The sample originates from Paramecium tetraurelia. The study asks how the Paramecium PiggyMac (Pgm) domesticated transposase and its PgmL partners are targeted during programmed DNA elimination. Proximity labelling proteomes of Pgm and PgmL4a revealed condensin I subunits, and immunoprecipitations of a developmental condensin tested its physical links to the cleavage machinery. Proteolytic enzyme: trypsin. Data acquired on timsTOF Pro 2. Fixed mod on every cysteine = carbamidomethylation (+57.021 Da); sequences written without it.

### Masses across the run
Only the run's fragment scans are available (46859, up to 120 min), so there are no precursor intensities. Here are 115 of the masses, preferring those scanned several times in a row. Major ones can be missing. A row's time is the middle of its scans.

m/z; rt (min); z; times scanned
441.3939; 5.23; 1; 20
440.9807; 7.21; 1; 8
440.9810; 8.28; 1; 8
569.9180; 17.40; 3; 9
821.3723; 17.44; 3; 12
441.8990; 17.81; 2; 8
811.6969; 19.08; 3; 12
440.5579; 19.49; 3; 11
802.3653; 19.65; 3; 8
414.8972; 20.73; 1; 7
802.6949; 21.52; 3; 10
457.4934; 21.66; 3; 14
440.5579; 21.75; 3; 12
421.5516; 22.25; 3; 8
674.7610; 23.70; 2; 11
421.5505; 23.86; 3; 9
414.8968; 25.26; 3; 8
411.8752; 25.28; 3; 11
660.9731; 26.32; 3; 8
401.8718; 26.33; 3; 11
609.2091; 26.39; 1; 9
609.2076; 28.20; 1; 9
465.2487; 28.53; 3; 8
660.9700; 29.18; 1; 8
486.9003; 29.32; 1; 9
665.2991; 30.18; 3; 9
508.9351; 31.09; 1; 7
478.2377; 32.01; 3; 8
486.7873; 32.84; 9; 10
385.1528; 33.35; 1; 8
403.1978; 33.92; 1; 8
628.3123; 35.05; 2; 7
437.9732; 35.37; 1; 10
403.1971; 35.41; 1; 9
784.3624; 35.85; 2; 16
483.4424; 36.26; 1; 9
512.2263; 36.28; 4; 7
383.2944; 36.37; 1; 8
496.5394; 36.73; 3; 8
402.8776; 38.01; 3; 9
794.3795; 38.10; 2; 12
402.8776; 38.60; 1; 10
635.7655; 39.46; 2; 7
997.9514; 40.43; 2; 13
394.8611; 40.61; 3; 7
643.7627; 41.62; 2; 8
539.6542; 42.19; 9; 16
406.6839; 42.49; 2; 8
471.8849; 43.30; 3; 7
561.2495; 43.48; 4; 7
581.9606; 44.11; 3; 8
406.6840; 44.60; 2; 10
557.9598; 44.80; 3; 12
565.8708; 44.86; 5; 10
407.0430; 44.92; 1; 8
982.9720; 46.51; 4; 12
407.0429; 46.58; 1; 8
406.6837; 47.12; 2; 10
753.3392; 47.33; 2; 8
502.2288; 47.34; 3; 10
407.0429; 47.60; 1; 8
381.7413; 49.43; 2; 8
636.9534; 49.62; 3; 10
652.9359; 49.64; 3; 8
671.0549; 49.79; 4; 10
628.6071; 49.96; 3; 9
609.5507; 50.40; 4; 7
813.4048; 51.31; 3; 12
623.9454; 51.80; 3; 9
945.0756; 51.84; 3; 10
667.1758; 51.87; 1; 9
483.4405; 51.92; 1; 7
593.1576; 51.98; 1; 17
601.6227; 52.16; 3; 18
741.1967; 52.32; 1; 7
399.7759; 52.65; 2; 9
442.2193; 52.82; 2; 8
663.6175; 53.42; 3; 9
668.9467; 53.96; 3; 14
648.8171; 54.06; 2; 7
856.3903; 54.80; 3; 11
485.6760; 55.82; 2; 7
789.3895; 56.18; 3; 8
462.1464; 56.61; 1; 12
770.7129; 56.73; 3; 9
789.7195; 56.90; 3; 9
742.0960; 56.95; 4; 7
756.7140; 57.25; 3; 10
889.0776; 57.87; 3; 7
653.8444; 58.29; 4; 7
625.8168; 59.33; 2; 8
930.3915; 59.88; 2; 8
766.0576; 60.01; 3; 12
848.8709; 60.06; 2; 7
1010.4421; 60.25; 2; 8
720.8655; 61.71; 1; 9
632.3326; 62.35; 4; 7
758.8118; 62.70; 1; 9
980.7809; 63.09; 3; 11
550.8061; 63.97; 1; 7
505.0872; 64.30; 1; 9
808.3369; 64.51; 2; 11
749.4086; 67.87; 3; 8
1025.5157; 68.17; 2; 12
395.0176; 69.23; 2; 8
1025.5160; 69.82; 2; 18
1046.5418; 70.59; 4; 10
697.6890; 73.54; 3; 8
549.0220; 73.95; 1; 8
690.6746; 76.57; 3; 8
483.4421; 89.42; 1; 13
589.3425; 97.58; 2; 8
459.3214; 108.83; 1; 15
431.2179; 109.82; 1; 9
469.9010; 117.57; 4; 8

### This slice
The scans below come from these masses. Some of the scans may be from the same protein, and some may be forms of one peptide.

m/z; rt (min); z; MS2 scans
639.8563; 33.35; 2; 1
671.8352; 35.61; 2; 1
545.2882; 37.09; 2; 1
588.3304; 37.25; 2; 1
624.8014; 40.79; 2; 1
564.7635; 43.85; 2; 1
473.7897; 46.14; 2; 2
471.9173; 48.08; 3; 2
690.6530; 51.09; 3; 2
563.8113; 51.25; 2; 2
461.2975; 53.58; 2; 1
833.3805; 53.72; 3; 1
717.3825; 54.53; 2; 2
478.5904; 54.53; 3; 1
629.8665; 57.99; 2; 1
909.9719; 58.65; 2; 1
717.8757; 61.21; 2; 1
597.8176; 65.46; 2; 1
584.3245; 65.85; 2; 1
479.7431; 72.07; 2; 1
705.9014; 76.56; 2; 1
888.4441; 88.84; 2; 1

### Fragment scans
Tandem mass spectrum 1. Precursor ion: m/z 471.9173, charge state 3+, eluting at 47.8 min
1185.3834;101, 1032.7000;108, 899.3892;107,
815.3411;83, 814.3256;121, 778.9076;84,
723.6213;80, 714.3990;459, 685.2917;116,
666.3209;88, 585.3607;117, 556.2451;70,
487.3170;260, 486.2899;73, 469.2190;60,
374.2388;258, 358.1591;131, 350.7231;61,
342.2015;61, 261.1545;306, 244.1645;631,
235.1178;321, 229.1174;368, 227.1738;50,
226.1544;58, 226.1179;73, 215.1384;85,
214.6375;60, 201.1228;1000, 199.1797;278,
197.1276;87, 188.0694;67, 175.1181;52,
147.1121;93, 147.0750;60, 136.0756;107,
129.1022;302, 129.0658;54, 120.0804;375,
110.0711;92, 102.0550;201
Best candidate: HPSFSEELLLNK
Conf.: confident
Protein: Chromo domain-containing protein (GSPATT00003624001, A0E644)
Identified fragments: 102.0550 = immonium E; 110.0711 = immonium H; 120.0804 = immonium F; 129.1022 = y1-H2O; 147.1121 = y1; 235.1178 = b2; 244.1645 = y4++; 261.1545 = y2; 374.2388 = y3; 469.2190 = b4; 487.3170 = y4; 556.2451 = b5; 685.2917 = b6; 814.3256 = b7

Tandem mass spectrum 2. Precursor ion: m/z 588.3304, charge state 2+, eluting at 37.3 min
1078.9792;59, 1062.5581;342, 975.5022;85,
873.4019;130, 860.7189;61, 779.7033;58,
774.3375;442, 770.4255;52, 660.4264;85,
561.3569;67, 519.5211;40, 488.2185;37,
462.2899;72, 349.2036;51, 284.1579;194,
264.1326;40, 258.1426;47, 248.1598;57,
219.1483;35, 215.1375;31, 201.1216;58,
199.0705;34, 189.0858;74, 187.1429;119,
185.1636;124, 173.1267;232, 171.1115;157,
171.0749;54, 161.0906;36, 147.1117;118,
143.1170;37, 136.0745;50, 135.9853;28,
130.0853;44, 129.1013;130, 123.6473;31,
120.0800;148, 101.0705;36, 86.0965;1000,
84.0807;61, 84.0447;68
Best candidate: IGSEEVVLTTK
Conf.: confident
Protein: Uncharacterized protein (GSPATT00020027001, A0DTH9)
Identified fragments: 84.0447 = immonium E-H2O; 84.0807 = immonium K-NH3; 86.0965 = immonium L/I; 129.1013 = y1-H2O; 130.0853 = y1-NH3; 143.1170 = a2; 147.1117 = y1; 171.1115 = b2; 187.1429 = internal LT-CO; 215.1375 = internal LT; 248.1598 = y2; 258.1426 = b3; 349.2036 = y3; 462.2899 = y4; 561.3569 = y5; 660.4264 = y6; 1062.5581 = y10

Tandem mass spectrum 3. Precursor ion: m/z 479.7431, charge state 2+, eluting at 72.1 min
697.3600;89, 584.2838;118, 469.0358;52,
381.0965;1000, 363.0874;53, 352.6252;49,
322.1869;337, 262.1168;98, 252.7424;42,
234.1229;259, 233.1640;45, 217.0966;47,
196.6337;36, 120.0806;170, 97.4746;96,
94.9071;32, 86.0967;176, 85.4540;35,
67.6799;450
Best candidate: NFIFDFR
Conf.: probable
Protein: Thioredoxin domain-containing protein (GSPATT00001946001, A0D787)
Identified fragments: 86.0967 = immonium L/I; 120.0806 = immonium F; 234.1229 = a2; 262.1168 = b2; 322.1869 = y2; 584.2838 = y4; 697.3600 = y5

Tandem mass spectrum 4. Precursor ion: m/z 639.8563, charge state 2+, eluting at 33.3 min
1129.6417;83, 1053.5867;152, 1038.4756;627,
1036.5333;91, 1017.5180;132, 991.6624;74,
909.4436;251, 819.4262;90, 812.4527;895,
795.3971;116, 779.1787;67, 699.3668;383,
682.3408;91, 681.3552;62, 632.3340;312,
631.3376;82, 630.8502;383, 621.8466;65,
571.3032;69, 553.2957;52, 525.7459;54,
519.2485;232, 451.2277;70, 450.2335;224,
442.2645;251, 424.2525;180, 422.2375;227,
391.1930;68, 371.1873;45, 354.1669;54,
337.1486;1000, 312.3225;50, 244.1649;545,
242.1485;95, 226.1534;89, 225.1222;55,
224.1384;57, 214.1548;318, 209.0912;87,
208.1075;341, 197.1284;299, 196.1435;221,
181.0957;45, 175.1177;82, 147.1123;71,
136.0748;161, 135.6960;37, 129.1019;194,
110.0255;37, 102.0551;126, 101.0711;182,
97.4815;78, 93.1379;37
Best candidate: QPQIIQEPTPK
Conf.: confident
Protein: Uncharacterized protein (GSPATT00002564001, A0DQ47)
Identified fragments: 101.0711 = a1; 102.0551 = immonium E; 129.1019 = y1-H2O; 147.1123 = y1; 208.1075 = b2-H2O; 209.0912 = b2-NH3; 226.1534 = y2-H2O; 244.1649 = y2; 337.1486 = b3-NH3; 424.2525 = y4-H2O; 442.2645 = y4; 450.2335 = b4-NH3; 553.2957 = y5-H2O; 571.3032 = y5; 630.8502 = prec-H2O++; 631.3376 = prec-NH3++; 681.3552 = y6-H2O; 682.3408 = y6-NH3; 699.3668 = y6; 812.4527 = y7; 819.4262 = b7-H2O; 1017.5180 = b9-H2O; 1053.5867 = y9
Likely co-fragmented peptide: QIENYIQSER, charge 2, m/z 640.32; its peaks: 175.1177 = y1; 242.1485 = b2; 391.1930 = y3; 519.2485 = y4; 632.3340 = y5; 795.3971 = y6; 909.4436 = y7; 1038.4756 = y8

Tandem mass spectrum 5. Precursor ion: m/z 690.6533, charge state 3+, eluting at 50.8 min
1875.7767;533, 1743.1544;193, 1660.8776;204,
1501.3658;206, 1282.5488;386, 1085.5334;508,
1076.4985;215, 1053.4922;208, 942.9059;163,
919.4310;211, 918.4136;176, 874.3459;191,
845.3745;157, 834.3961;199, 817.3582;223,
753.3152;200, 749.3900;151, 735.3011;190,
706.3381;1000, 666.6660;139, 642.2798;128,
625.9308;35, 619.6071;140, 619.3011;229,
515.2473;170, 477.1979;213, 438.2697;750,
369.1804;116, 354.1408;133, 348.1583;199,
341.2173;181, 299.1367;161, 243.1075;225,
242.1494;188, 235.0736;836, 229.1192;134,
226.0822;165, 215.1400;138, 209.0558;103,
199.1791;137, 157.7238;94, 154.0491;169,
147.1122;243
Best candidate: SM(+15.99)LEEFLQNQQSSQEQK
Conf.: confident
Protein: Chromo domain-containing protein (GSPATT00003624001, A0E644)
Identified fragments: 147.1122 = y1; 235.0736 = b2; 348.1583 = b3; 477.1979 = b4; 515.2473 = y4-NH3; 619.3011 = y5; 706.3381 = y6; 735.3011 = b6-H2O; 753.3152 = b6; 817.3582 = y7-NH3; 834.3961 = y7; 1076.4985 = y9

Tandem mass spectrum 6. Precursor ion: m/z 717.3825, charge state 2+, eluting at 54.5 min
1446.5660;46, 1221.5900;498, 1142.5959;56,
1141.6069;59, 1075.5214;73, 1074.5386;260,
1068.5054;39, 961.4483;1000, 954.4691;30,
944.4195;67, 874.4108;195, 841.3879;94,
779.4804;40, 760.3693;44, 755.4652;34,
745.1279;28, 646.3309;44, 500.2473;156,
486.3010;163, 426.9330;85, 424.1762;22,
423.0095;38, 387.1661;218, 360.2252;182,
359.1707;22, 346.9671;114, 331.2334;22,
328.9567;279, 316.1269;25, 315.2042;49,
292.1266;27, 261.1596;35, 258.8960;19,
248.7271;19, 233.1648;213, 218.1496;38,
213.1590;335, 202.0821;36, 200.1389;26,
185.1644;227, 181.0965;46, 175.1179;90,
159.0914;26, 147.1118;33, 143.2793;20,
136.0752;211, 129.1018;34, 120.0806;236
Best candidate: LVFISNNCPTIR
Conf.: confident
Protein: Ribosomal protein eL8/eL30/eS12/Gadd45 domain-containing protein (GSPATT00033407001, A0BYD7)
Identified fragments: 120.0806 = immonium F; 175.1179 = y1; 185.1644 = a2; 202.0821 = internal SN; 213.1590 = b2; 233.1648 = internal FI-CO; 261.1596 = internal FI; 360.2252 = b3; 486.3010 = y4; 646.3309 = y5; 760.3693 = y6; 874.4108 = y7; 944.4195 = y8-NH3; 961.4483 = y8; 1074.5386 = y9; 1221.5900 = y10

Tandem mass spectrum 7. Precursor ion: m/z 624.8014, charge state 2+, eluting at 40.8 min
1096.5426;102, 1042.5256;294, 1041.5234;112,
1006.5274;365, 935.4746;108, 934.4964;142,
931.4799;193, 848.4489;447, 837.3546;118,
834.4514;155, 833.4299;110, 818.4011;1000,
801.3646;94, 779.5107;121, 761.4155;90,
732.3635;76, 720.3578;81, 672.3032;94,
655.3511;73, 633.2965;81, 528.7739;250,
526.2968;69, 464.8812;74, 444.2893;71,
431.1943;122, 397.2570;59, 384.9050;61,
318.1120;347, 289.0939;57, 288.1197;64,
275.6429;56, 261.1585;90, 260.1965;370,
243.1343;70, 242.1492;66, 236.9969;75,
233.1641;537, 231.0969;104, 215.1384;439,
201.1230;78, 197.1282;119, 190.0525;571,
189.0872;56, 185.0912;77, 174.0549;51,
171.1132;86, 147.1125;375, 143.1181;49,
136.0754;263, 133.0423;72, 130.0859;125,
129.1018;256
Best candidate: (+42.01)-M(+15.99)QLYEEHLK
Conf.: confident
Protein: Uncharacterized protein (GSPATT00020027001, A0DTH9)
Identified fragments: 129.1018 = y1-H2O; 130.0859 = y1-NH3; 136.0754 = immonium Y; 147.1125 = y1; 190.0525 = b1; 242.1492 = internal QL; 260.1965 = y2; 318.1120 = b2; 397.2570 = y3; 431.1943 = b3; 526.2968 = y4; 818.4011 = y6; 931.4799 = y7; 1042.5256 = y8-NH3

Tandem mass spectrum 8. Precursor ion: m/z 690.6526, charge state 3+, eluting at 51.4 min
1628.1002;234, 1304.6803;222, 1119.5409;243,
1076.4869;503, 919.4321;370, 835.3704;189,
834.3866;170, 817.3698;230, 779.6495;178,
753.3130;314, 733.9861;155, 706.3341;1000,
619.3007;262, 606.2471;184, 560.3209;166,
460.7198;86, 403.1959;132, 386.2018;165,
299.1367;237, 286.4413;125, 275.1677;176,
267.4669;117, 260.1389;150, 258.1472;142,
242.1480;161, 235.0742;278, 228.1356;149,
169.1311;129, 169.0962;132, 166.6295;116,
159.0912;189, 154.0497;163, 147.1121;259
Same precursor as scan 5. Recurring here: that scan's b2, b6, y1, y5, y6, y7 and y9.
Best candidate: SM(+15.99)LEEFLQNQQSSQEQK
Conf.: confident
Protein: Chromo domain-containing protein (GSPATT00003624001, A0E644)
Identified fragments: 147.1121 = y1; 235.0742 = b2; 242.1480 = internal LQ; 258.1472 = y2-NH3; 275.1677 = y2; 386.2018 = y3-H2O; 606.2471 = b5; 619.3007 = y5; 706.3341 = y6; 753.3130 = b6; 817.3698 = y7-NH3; 834.3866 = y7; 1076.4869 = y9

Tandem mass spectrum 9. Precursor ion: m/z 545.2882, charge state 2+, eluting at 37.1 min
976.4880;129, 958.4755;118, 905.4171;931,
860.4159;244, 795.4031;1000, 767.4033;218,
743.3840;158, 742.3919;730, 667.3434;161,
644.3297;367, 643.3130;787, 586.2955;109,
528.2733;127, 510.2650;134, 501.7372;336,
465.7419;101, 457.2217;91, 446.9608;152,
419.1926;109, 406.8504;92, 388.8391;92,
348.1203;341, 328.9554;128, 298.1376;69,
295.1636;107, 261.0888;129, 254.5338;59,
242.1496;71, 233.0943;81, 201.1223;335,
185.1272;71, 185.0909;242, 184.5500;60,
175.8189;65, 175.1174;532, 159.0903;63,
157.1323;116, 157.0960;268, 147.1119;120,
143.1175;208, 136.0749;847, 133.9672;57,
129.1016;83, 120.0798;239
Best candidate: LADRPNQYL
Conf.: possible
Protein: Uncharacterized protein (GSPATT00020027001, A0DTH9), if the peptide is right
Identified fragments: 136.0749 = immonium Y; 157.1323 = a2; 185.1272 = b2; 295.1636 = y2; 667.3434 = b6; 795.4031 = b7; 958.4755 = b8; 976.4880 = y8

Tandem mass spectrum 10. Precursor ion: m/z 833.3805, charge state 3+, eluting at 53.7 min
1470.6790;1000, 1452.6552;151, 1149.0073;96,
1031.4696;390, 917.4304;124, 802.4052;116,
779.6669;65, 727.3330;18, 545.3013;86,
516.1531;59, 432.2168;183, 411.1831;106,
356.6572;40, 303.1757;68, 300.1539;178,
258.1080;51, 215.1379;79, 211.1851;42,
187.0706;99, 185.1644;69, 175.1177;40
Best candidate: EIGELVDPDENQQNDEQLEQR
Conf.: probable
Protein: Chromo domain-containing protein (GSPATT00003624001, A0E644)
Identified fragments: 175.1177 = y1; 187.0706 = internal GE; 215.1379 = a2; 258.1080 = internal EQ; 300.1539 = b3; 303.1757 = y2; 411.1831 = b4-H2O; 432.2168 = y3; 545.3013 = y4; 802.4052 = y6; 917.4304 = y7; 1031.4696 = y8

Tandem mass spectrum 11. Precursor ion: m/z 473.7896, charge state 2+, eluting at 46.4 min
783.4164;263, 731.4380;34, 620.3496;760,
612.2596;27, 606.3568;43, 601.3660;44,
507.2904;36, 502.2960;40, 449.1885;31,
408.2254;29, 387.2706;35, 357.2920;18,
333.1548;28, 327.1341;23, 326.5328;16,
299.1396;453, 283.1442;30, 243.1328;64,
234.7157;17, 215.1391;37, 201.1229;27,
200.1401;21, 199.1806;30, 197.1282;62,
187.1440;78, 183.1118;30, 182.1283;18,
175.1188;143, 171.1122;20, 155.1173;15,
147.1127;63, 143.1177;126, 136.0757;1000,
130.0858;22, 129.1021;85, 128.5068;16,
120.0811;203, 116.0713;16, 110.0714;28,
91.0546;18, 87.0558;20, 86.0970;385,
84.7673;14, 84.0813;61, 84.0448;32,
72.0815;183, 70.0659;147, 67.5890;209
Best candidate: no confident match

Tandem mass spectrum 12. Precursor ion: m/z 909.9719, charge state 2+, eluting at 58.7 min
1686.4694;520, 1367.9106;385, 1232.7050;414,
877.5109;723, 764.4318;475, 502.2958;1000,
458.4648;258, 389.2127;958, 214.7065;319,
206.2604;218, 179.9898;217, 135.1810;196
Best candidate: GEGNQTQNIIYVIGGQK
Conf.: probable
Protein: Uncharacterized protein (GSPATT00020027001, A0DTH9)
Identified fragments: 389.2127 = y4; 502.2958 = y5; 764.4318 = y7; 877.5109 = y8; 1232.7050 = y11

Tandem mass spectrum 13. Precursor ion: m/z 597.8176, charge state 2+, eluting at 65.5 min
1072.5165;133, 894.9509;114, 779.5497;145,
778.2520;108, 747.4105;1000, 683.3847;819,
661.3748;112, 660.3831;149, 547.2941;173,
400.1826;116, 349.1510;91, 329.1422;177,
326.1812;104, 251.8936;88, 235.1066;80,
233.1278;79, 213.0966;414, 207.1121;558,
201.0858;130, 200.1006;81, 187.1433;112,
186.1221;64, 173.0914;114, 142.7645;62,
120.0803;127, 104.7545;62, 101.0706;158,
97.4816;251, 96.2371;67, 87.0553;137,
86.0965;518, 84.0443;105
Best candidate: SFNVSLPFQR
Conf.: confident
Protein: Uncharacterized protein (GSPATT00020027001, A0DTH9)
Identified fragments: 84.0443 = immonium Q-NH3; 86.0965 = immonium L/I; 87.0553 = immonium N; 101.0706 = immonium Q; 120.0803 = immonium F; 207.1121 = a2; 235.1066 = b2; 349.1510 = b3; 547.2941 = y4; 660.3831 = y5; 747.4105 = y6

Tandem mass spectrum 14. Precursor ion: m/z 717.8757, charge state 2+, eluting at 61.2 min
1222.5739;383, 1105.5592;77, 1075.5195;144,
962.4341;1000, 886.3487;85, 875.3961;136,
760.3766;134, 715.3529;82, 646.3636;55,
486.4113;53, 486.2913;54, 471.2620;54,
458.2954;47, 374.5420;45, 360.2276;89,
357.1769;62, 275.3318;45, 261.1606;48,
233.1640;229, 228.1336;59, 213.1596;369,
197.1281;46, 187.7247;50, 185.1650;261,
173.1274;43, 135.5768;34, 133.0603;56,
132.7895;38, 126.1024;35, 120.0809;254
Compared with scan 6, the neutral mass is about 0.99 Da heavier. Recurring here: scan 6's b2, b3 and y6. Moved by the same mass: that scan's y7 to 875.3961, y8 to 962.4341, y9 to 1075.5195.
Best candidate: LVFISN(+0.98)NCPTIR
Conf.: probable
Protein: Ribosomal protein eL8/eL30/eS12/Gadd45 domain-containing protein (GSPATT00033407001, A0BYD7)
Identified fragments: 120.0809 = immonium F; 185.1650 = a2; 213.1596 = b2; 233.1640 = internal FI-CO; 261.1606 = internal FI; 360.2276 = b3; 760.3766 = y6; 875.3961 = y7; 962.4341 = y8; 1075.5195 = y9

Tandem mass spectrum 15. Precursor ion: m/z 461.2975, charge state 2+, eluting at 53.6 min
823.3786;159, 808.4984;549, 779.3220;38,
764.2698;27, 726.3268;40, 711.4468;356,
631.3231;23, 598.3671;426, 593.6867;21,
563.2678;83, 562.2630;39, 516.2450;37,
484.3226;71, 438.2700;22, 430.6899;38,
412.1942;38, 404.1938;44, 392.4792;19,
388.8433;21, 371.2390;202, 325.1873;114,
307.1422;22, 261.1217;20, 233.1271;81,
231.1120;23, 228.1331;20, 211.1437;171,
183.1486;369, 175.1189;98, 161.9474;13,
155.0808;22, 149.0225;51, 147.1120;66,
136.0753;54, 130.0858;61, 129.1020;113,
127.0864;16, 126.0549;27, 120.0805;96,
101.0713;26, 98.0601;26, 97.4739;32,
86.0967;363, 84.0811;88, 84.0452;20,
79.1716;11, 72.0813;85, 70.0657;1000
Best candidate: LPINIPVR
Conf.: confident
Protein: Uncharacterized protein (GSPATT00020027001, A0DTH9)
Identified fragments: 70.0657 = immonium P; 72.0813 = immonium V; 86.0967 = immonium L/I; 175.1189 = y1; 183.1486 = a2; 211.1437 = b2; 228.1331 = internal IN; 325.1873 = internal PIN; 371.2390 = y3; 438.2700 = b4; 484.3226 = y4; 598.3671 = y5; 711.4468 = y6; 808.4984 = y7

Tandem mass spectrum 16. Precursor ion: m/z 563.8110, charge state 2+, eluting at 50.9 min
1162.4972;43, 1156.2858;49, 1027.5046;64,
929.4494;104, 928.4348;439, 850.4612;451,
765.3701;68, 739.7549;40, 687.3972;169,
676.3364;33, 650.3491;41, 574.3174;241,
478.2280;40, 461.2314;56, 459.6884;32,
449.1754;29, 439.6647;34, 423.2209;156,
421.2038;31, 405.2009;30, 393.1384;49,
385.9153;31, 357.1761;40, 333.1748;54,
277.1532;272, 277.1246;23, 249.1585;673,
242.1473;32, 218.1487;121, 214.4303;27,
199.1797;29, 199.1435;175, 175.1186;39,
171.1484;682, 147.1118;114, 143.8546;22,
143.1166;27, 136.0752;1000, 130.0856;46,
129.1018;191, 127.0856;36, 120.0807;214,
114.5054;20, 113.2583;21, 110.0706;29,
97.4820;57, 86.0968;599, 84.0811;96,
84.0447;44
Best candidate: YLYIIQDAK
Conf.: confident
Protein: Serine/threonine protein phosphatase 2A regulatory subunit (GSPATT00025151001, A0EAV0)
Identified fragments: 84.0447 = immonium Q-NH3; 84.0811 = immonium K-NH3; 86.0968 = immonium L/I; 129.1018 = y1-H2O; 130.0856 = y1-NH3; 136.0752 = immonium Y; 147.1118 = y1; 218.1487 = y2; 242.1473 = internal IQ; 249.1585 = a2; 277.1532 = b2; 333.1748 = y3; 357.1761 = internal IQD; 461.2314 = y4; 574.3174 = y5; 687.3972 = y6; 850.4612 = y7

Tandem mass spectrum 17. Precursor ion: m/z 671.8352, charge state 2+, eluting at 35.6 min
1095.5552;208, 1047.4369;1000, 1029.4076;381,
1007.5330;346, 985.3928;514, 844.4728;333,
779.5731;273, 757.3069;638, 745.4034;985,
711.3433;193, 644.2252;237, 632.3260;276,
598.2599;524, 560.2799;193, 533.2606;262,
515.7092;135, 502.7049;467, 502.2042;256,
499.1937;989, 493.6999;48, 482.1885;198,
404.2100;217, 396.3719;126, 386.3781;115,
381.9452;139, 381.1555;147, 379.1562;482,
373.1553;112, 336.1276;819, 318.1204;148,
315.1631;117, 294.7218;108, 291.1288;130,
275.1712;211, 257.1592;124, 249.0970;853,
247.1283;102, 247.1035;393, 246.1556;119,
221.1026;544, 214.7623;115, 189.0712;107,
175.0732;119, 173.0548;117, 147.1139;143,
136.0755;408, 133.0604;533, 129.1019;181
Best candidate: (-17.03)-QHSYVIVEEQK
Conf.: confident
Protein: Chromo domain-containing protein (GSPATT00003624001, A0E644)
Identified fragments: 129.1019 = y1-H2O; 136.0755 = immonium Y; 147.1139 = y1; 221.1026 = a2; 249.0970 = b2; 257.1592 = y2-H2O; 275.1712 = y2; 318.1204 = b3-H2O; 336.1276 = b3; 404.2100 = y3; 499.1937 = b4; 533.2606 = y4; 598.2599 = b5; 632.3260 = y5; 711.3433 = b6; 745.4034 = y6; 844.4728 = y7; 1007.5330 = y8

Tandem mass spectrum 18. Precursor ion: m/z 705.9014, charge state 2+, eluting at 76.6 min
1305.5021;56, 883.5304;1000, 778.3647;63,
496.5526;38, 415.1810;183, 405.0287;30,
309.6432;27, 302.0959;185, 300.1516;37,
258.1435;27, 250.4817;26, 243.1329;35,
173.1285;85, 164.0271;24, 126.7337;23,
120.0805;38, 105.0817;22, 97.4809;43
Best candidate: DGELLPLGTVQIR
Conf.: probable
Protein: Rhodanese domain-containing protein (GSPATT00012502001, A0D1R1)
Identified fragments: 243.1329 = internal EL; 258.1435 = internal GTV; 302.0959 = b3; 415.1810 = b4; 883.5304 = y8

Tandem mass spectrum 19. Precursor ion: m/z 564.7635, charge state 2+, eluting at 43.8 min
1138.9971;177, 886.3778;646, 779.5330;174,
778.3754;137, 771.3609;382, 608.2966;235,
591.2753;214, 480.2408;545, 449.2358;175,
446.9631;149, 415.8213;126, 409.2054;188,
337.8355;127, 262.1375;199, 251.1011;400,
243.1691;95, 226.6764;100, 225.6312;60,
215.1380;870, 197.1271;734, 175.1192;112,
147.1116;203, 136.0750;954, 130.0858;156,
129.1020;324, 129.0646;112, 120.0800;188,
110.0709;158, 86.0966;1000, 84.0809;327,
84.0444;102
Best candidate: EIDYQAFDK
Conf.: confident
Protein: Serine/threonine protein phosphatase 2A regulatory subunit (GSPATT00025151001, A0EAV0)
Identified fragments: 84.0444 = immonium E-H2O; 84.0809 = immonium K-NH3; 86.0966 = immonium L/I; 120.0800 = immonium F; 129.1020 = y1-H2O; 130.0858 = y1-NH3; 136.0750 = immonium Y; 147.1116 = y1; 215.1380 = a2; 262.1375 = y2; 409.2054 = y3; 480.2408 = y4; 591.2753 = y5-NH3; 608.2966 = y5; 771.3609 = y6

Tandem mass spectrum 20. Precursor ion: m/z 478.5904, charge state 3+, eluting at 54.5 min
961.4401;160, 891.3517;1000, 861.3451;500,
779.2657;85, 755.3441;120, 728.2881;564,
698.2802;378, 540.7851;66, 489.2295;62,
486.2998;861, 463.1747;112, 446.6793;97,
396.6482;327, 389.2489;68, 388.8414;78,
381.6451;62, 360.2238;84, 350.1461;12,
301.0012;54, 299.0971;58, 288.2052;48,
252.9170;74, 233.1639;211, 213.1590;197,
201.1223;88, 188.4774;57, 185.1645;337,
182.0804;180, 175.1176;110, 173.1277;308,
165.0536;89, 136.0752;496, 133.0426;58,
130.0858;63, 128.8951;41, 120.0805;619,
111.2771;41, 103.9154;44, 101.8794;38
The same neutral mass as scan 6, in a different charge state and at about the same time. The peaks in common include that scan's b2, b3, y1, y4 and y8.
Best candidate: LVFISNNCPTIR
Conf.: confident
Protein: Ribosomal protein eL8/eL30/eS12/Gadd45 domain-containing protein (GSPATT00033407001, A0BYD7)
Identified fragments: 120.0805 = immonium F; 133.0426 = immonium C(cam); 175.1176 = y1; 185.1645 = a2; 213.1590 = b2; 288.2052 = y2; 360.2238 = b3; 389.2489 = y3; 486.2998 = y4; 961.4401 = y8

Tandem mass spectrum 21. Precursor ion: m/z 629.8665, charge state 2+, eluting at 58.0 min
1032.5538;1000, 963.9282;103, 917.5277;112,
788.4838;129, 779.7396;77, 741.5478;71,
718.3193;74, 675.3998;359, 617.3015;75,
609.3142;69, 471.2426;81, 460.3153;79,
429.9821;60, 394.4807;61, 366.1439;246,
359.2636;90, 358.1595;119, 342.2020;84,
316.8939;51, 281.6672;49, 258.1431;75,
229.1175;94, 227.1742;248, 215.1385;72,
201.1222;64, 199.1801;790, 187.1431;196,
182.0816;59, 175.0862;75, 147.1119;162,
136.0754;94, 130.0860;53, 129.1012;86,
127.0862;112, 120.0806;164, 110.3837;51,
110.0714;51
Best candidate: ILDEISQTIVK
Conf.: confident
Protein: Uncharacterized protein (GSPATT00020027001, A0DTH9)
Identified fragments: 129.1012 = y1-H2O; 130.0860 = y1-NH3; 147.1119 = y1; 187.1431 = internal TI-CO; 199.1801 = a2; 201.1222 = internal IS; 215.1385 = internal TI; 227.1742 = b2; 229.1175 = internal LD; 342.2020 = b3; 358.1595 = internal LDE; 359.2636 = y3; 460.3153 = y4; 471.2426 = b4; 675.3998 = y6; 788.4838 = y7; 917.5277 = y8; 1032.5538 = y9

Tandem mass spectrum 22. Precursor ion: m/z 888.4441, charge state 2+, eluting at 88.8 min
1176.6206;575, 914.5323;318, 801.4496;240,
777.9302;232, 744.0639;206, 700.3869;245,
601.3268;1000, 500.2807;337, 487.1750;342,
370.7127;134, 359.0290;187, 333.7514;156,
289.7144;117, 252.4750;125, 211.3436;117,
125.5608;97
Best candidate: (+42.01)-SNQDIDFLTVTPEVR
Conf.: confident
Protein: HIG1 domain-containing protein (GSPATT00001720001, A0D6L2)
Identified fragments: 487.1750 = b4; 500.2807 = y4; 601.3268 = y5; 700.3869 = y6; 801.4496 = y7; 914.5323 = y8; 1176.6206 = y10

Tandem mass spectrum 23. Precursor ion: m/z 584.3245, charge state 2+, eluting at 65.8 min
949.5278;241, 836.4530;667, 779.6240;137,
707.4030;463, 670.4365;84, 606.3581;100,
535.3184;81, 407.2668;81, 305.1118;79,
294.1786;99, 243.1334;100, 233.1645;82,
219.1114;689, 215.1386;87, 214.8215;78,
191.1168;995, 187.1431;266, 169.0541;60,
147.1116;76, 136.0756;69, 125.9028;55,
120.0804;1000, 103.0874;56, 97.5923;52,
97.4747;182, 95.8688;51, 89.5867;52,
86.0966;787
Best candidate: AFLETAQLFK
Conf.: confident
Protein: Thioredoxin domain-containing protein (GSPATT00001946001, A0D787)
Identified fragments: 86.0966 = immonium L/I; 120.0804 = immonium F; 147.1116 = y1; 191.1168 = a2; 215.1386 = internal LE-CO; 219.1114 = b2; 243.1334 = internal LE; 294.1786 = y2; 535.3184 = y4; 606.3581 = y5; 707.4030 = y6; 949.5278 = y8

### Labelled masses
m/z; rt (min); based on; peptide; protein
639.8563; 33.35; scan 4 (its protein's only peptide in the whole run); QPQIIQEPTPK; Uncharacterized protein (A0DQ47) (rests on one peptide)
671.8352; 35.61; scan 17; (-17.03)-QHSYVIVEEQK; Chromo domain-containing protein (A0E644)
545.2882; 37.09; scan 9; LADRPNQYL (uncertain); Uncharacterized protein (A0DTH9), if the peptide is right
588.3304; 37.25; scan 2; IGSEEVVLTTK; Uncharacterized protein (A0DTH9)
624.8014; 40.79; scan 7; (+42.01)-M(+15.99)QLYEEHLK; Uncharacterized protein (A0DTH9)
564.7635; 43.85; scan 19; EIDYQAFDK; Serine/threonine protein phosphatase 2A regulatory subunit (A0EAV0)
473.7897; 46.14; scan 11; unlabelled; -
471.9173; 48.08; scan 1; HPSFSEELLLNK; Chromo domain-containing protein (A0E644)
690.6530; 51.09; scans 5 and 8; SM(+15.99)LEEFLQNQQSSQEQK; Chromo domain-containing protein (A0E644)
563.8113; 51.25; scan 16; YLYIIQDAK; Serine/threonine protein phosphatase 2A regulatory subunit (A0EAV0)
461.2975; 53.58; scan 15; LPINIPVR; Uncharacterized protein (A0DTH9)
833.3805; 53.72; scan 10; EIGELVDPDENQQNDEQLEQR; Chromo domain-containing protein (A0E644)
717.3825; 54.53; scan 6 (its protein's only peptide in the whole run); LVFISNNCPTIR; Ribosomal protein eL8/eL30/eS12/Gadd45 domain-containing protein (A0BYD7) (rests on one peptide)
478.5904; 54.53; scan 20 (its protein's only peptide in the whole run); LVFISNNCPTIR; Ribosomal protein eL8/eL30/eS12/Gadd45 domain-containing protein (A0BYD7) (rests on one peptide)
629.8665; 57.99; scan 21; ILDEISQTIVK; Uncharacterized protein (A0DTH9)
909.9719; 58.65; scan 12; GEGNQTQNIIYVIGGQK; Uncharacterized protein (A0DTH9)
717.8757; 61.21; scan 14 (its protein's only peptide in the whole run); LVFISN(+0.98)NCPTIR; Ribosomal protein eL8/eL30/eS12/Gadd45 domain-containing protein (A0BYD7) (rests on one peptide)
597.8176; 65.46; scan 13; SFNVSLPFQR; Uncharacterized protein (A0DTH9)
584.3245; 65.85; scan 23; AFLETAQLFK; Thioredoxin domain-containing protein (A0D787)
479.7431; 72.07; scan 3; NFIFDFR; Thioredoxin domain-containing protein (A0D787)
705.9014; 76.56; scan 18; DGELLPLGTVQIR; Rhodanese domain-containing protein (A0D1R1)
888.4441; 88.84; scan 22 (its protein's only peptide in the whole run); (+42.01)-SNQDIDFLTVTPEVR; HIG1 domain-containing protein (A0D6L2) (rests on one peptide)

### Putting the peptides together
- Scans 1, 5, 8, 10 and 17: 4 peptides of Chromo domain-containing protein (GSPATT00003624001, A0E644). These scans cover residues 53-69, 92-103, 216-226 and 306-326 of its 334 residues.
- Scans 2, 7, 12, 13, 15 and 21: 6 peptides of Uncharacterized protein (GSPATT00020027001, A0DTH9). These scans cover residues 1-19, 25-35, 41-48, 188-198 and 305-321 of its 640 residues. Scan 9 may belong here too.
- Scans 3 and 23: 2 peptides of Thioredoxin domain-containing protein (GSPATT00001946001, A0D787). These scans cover residues 281-290 and 345-351 of its 484 residues.
- Scans 16 and 19: 2 peptides of Serine/threonine protein phosphatase 2A regulatory subunit (GSPATT00025151001, A0EAV0). These scans cover residues 413-421 and 430-438 of its 492 residues.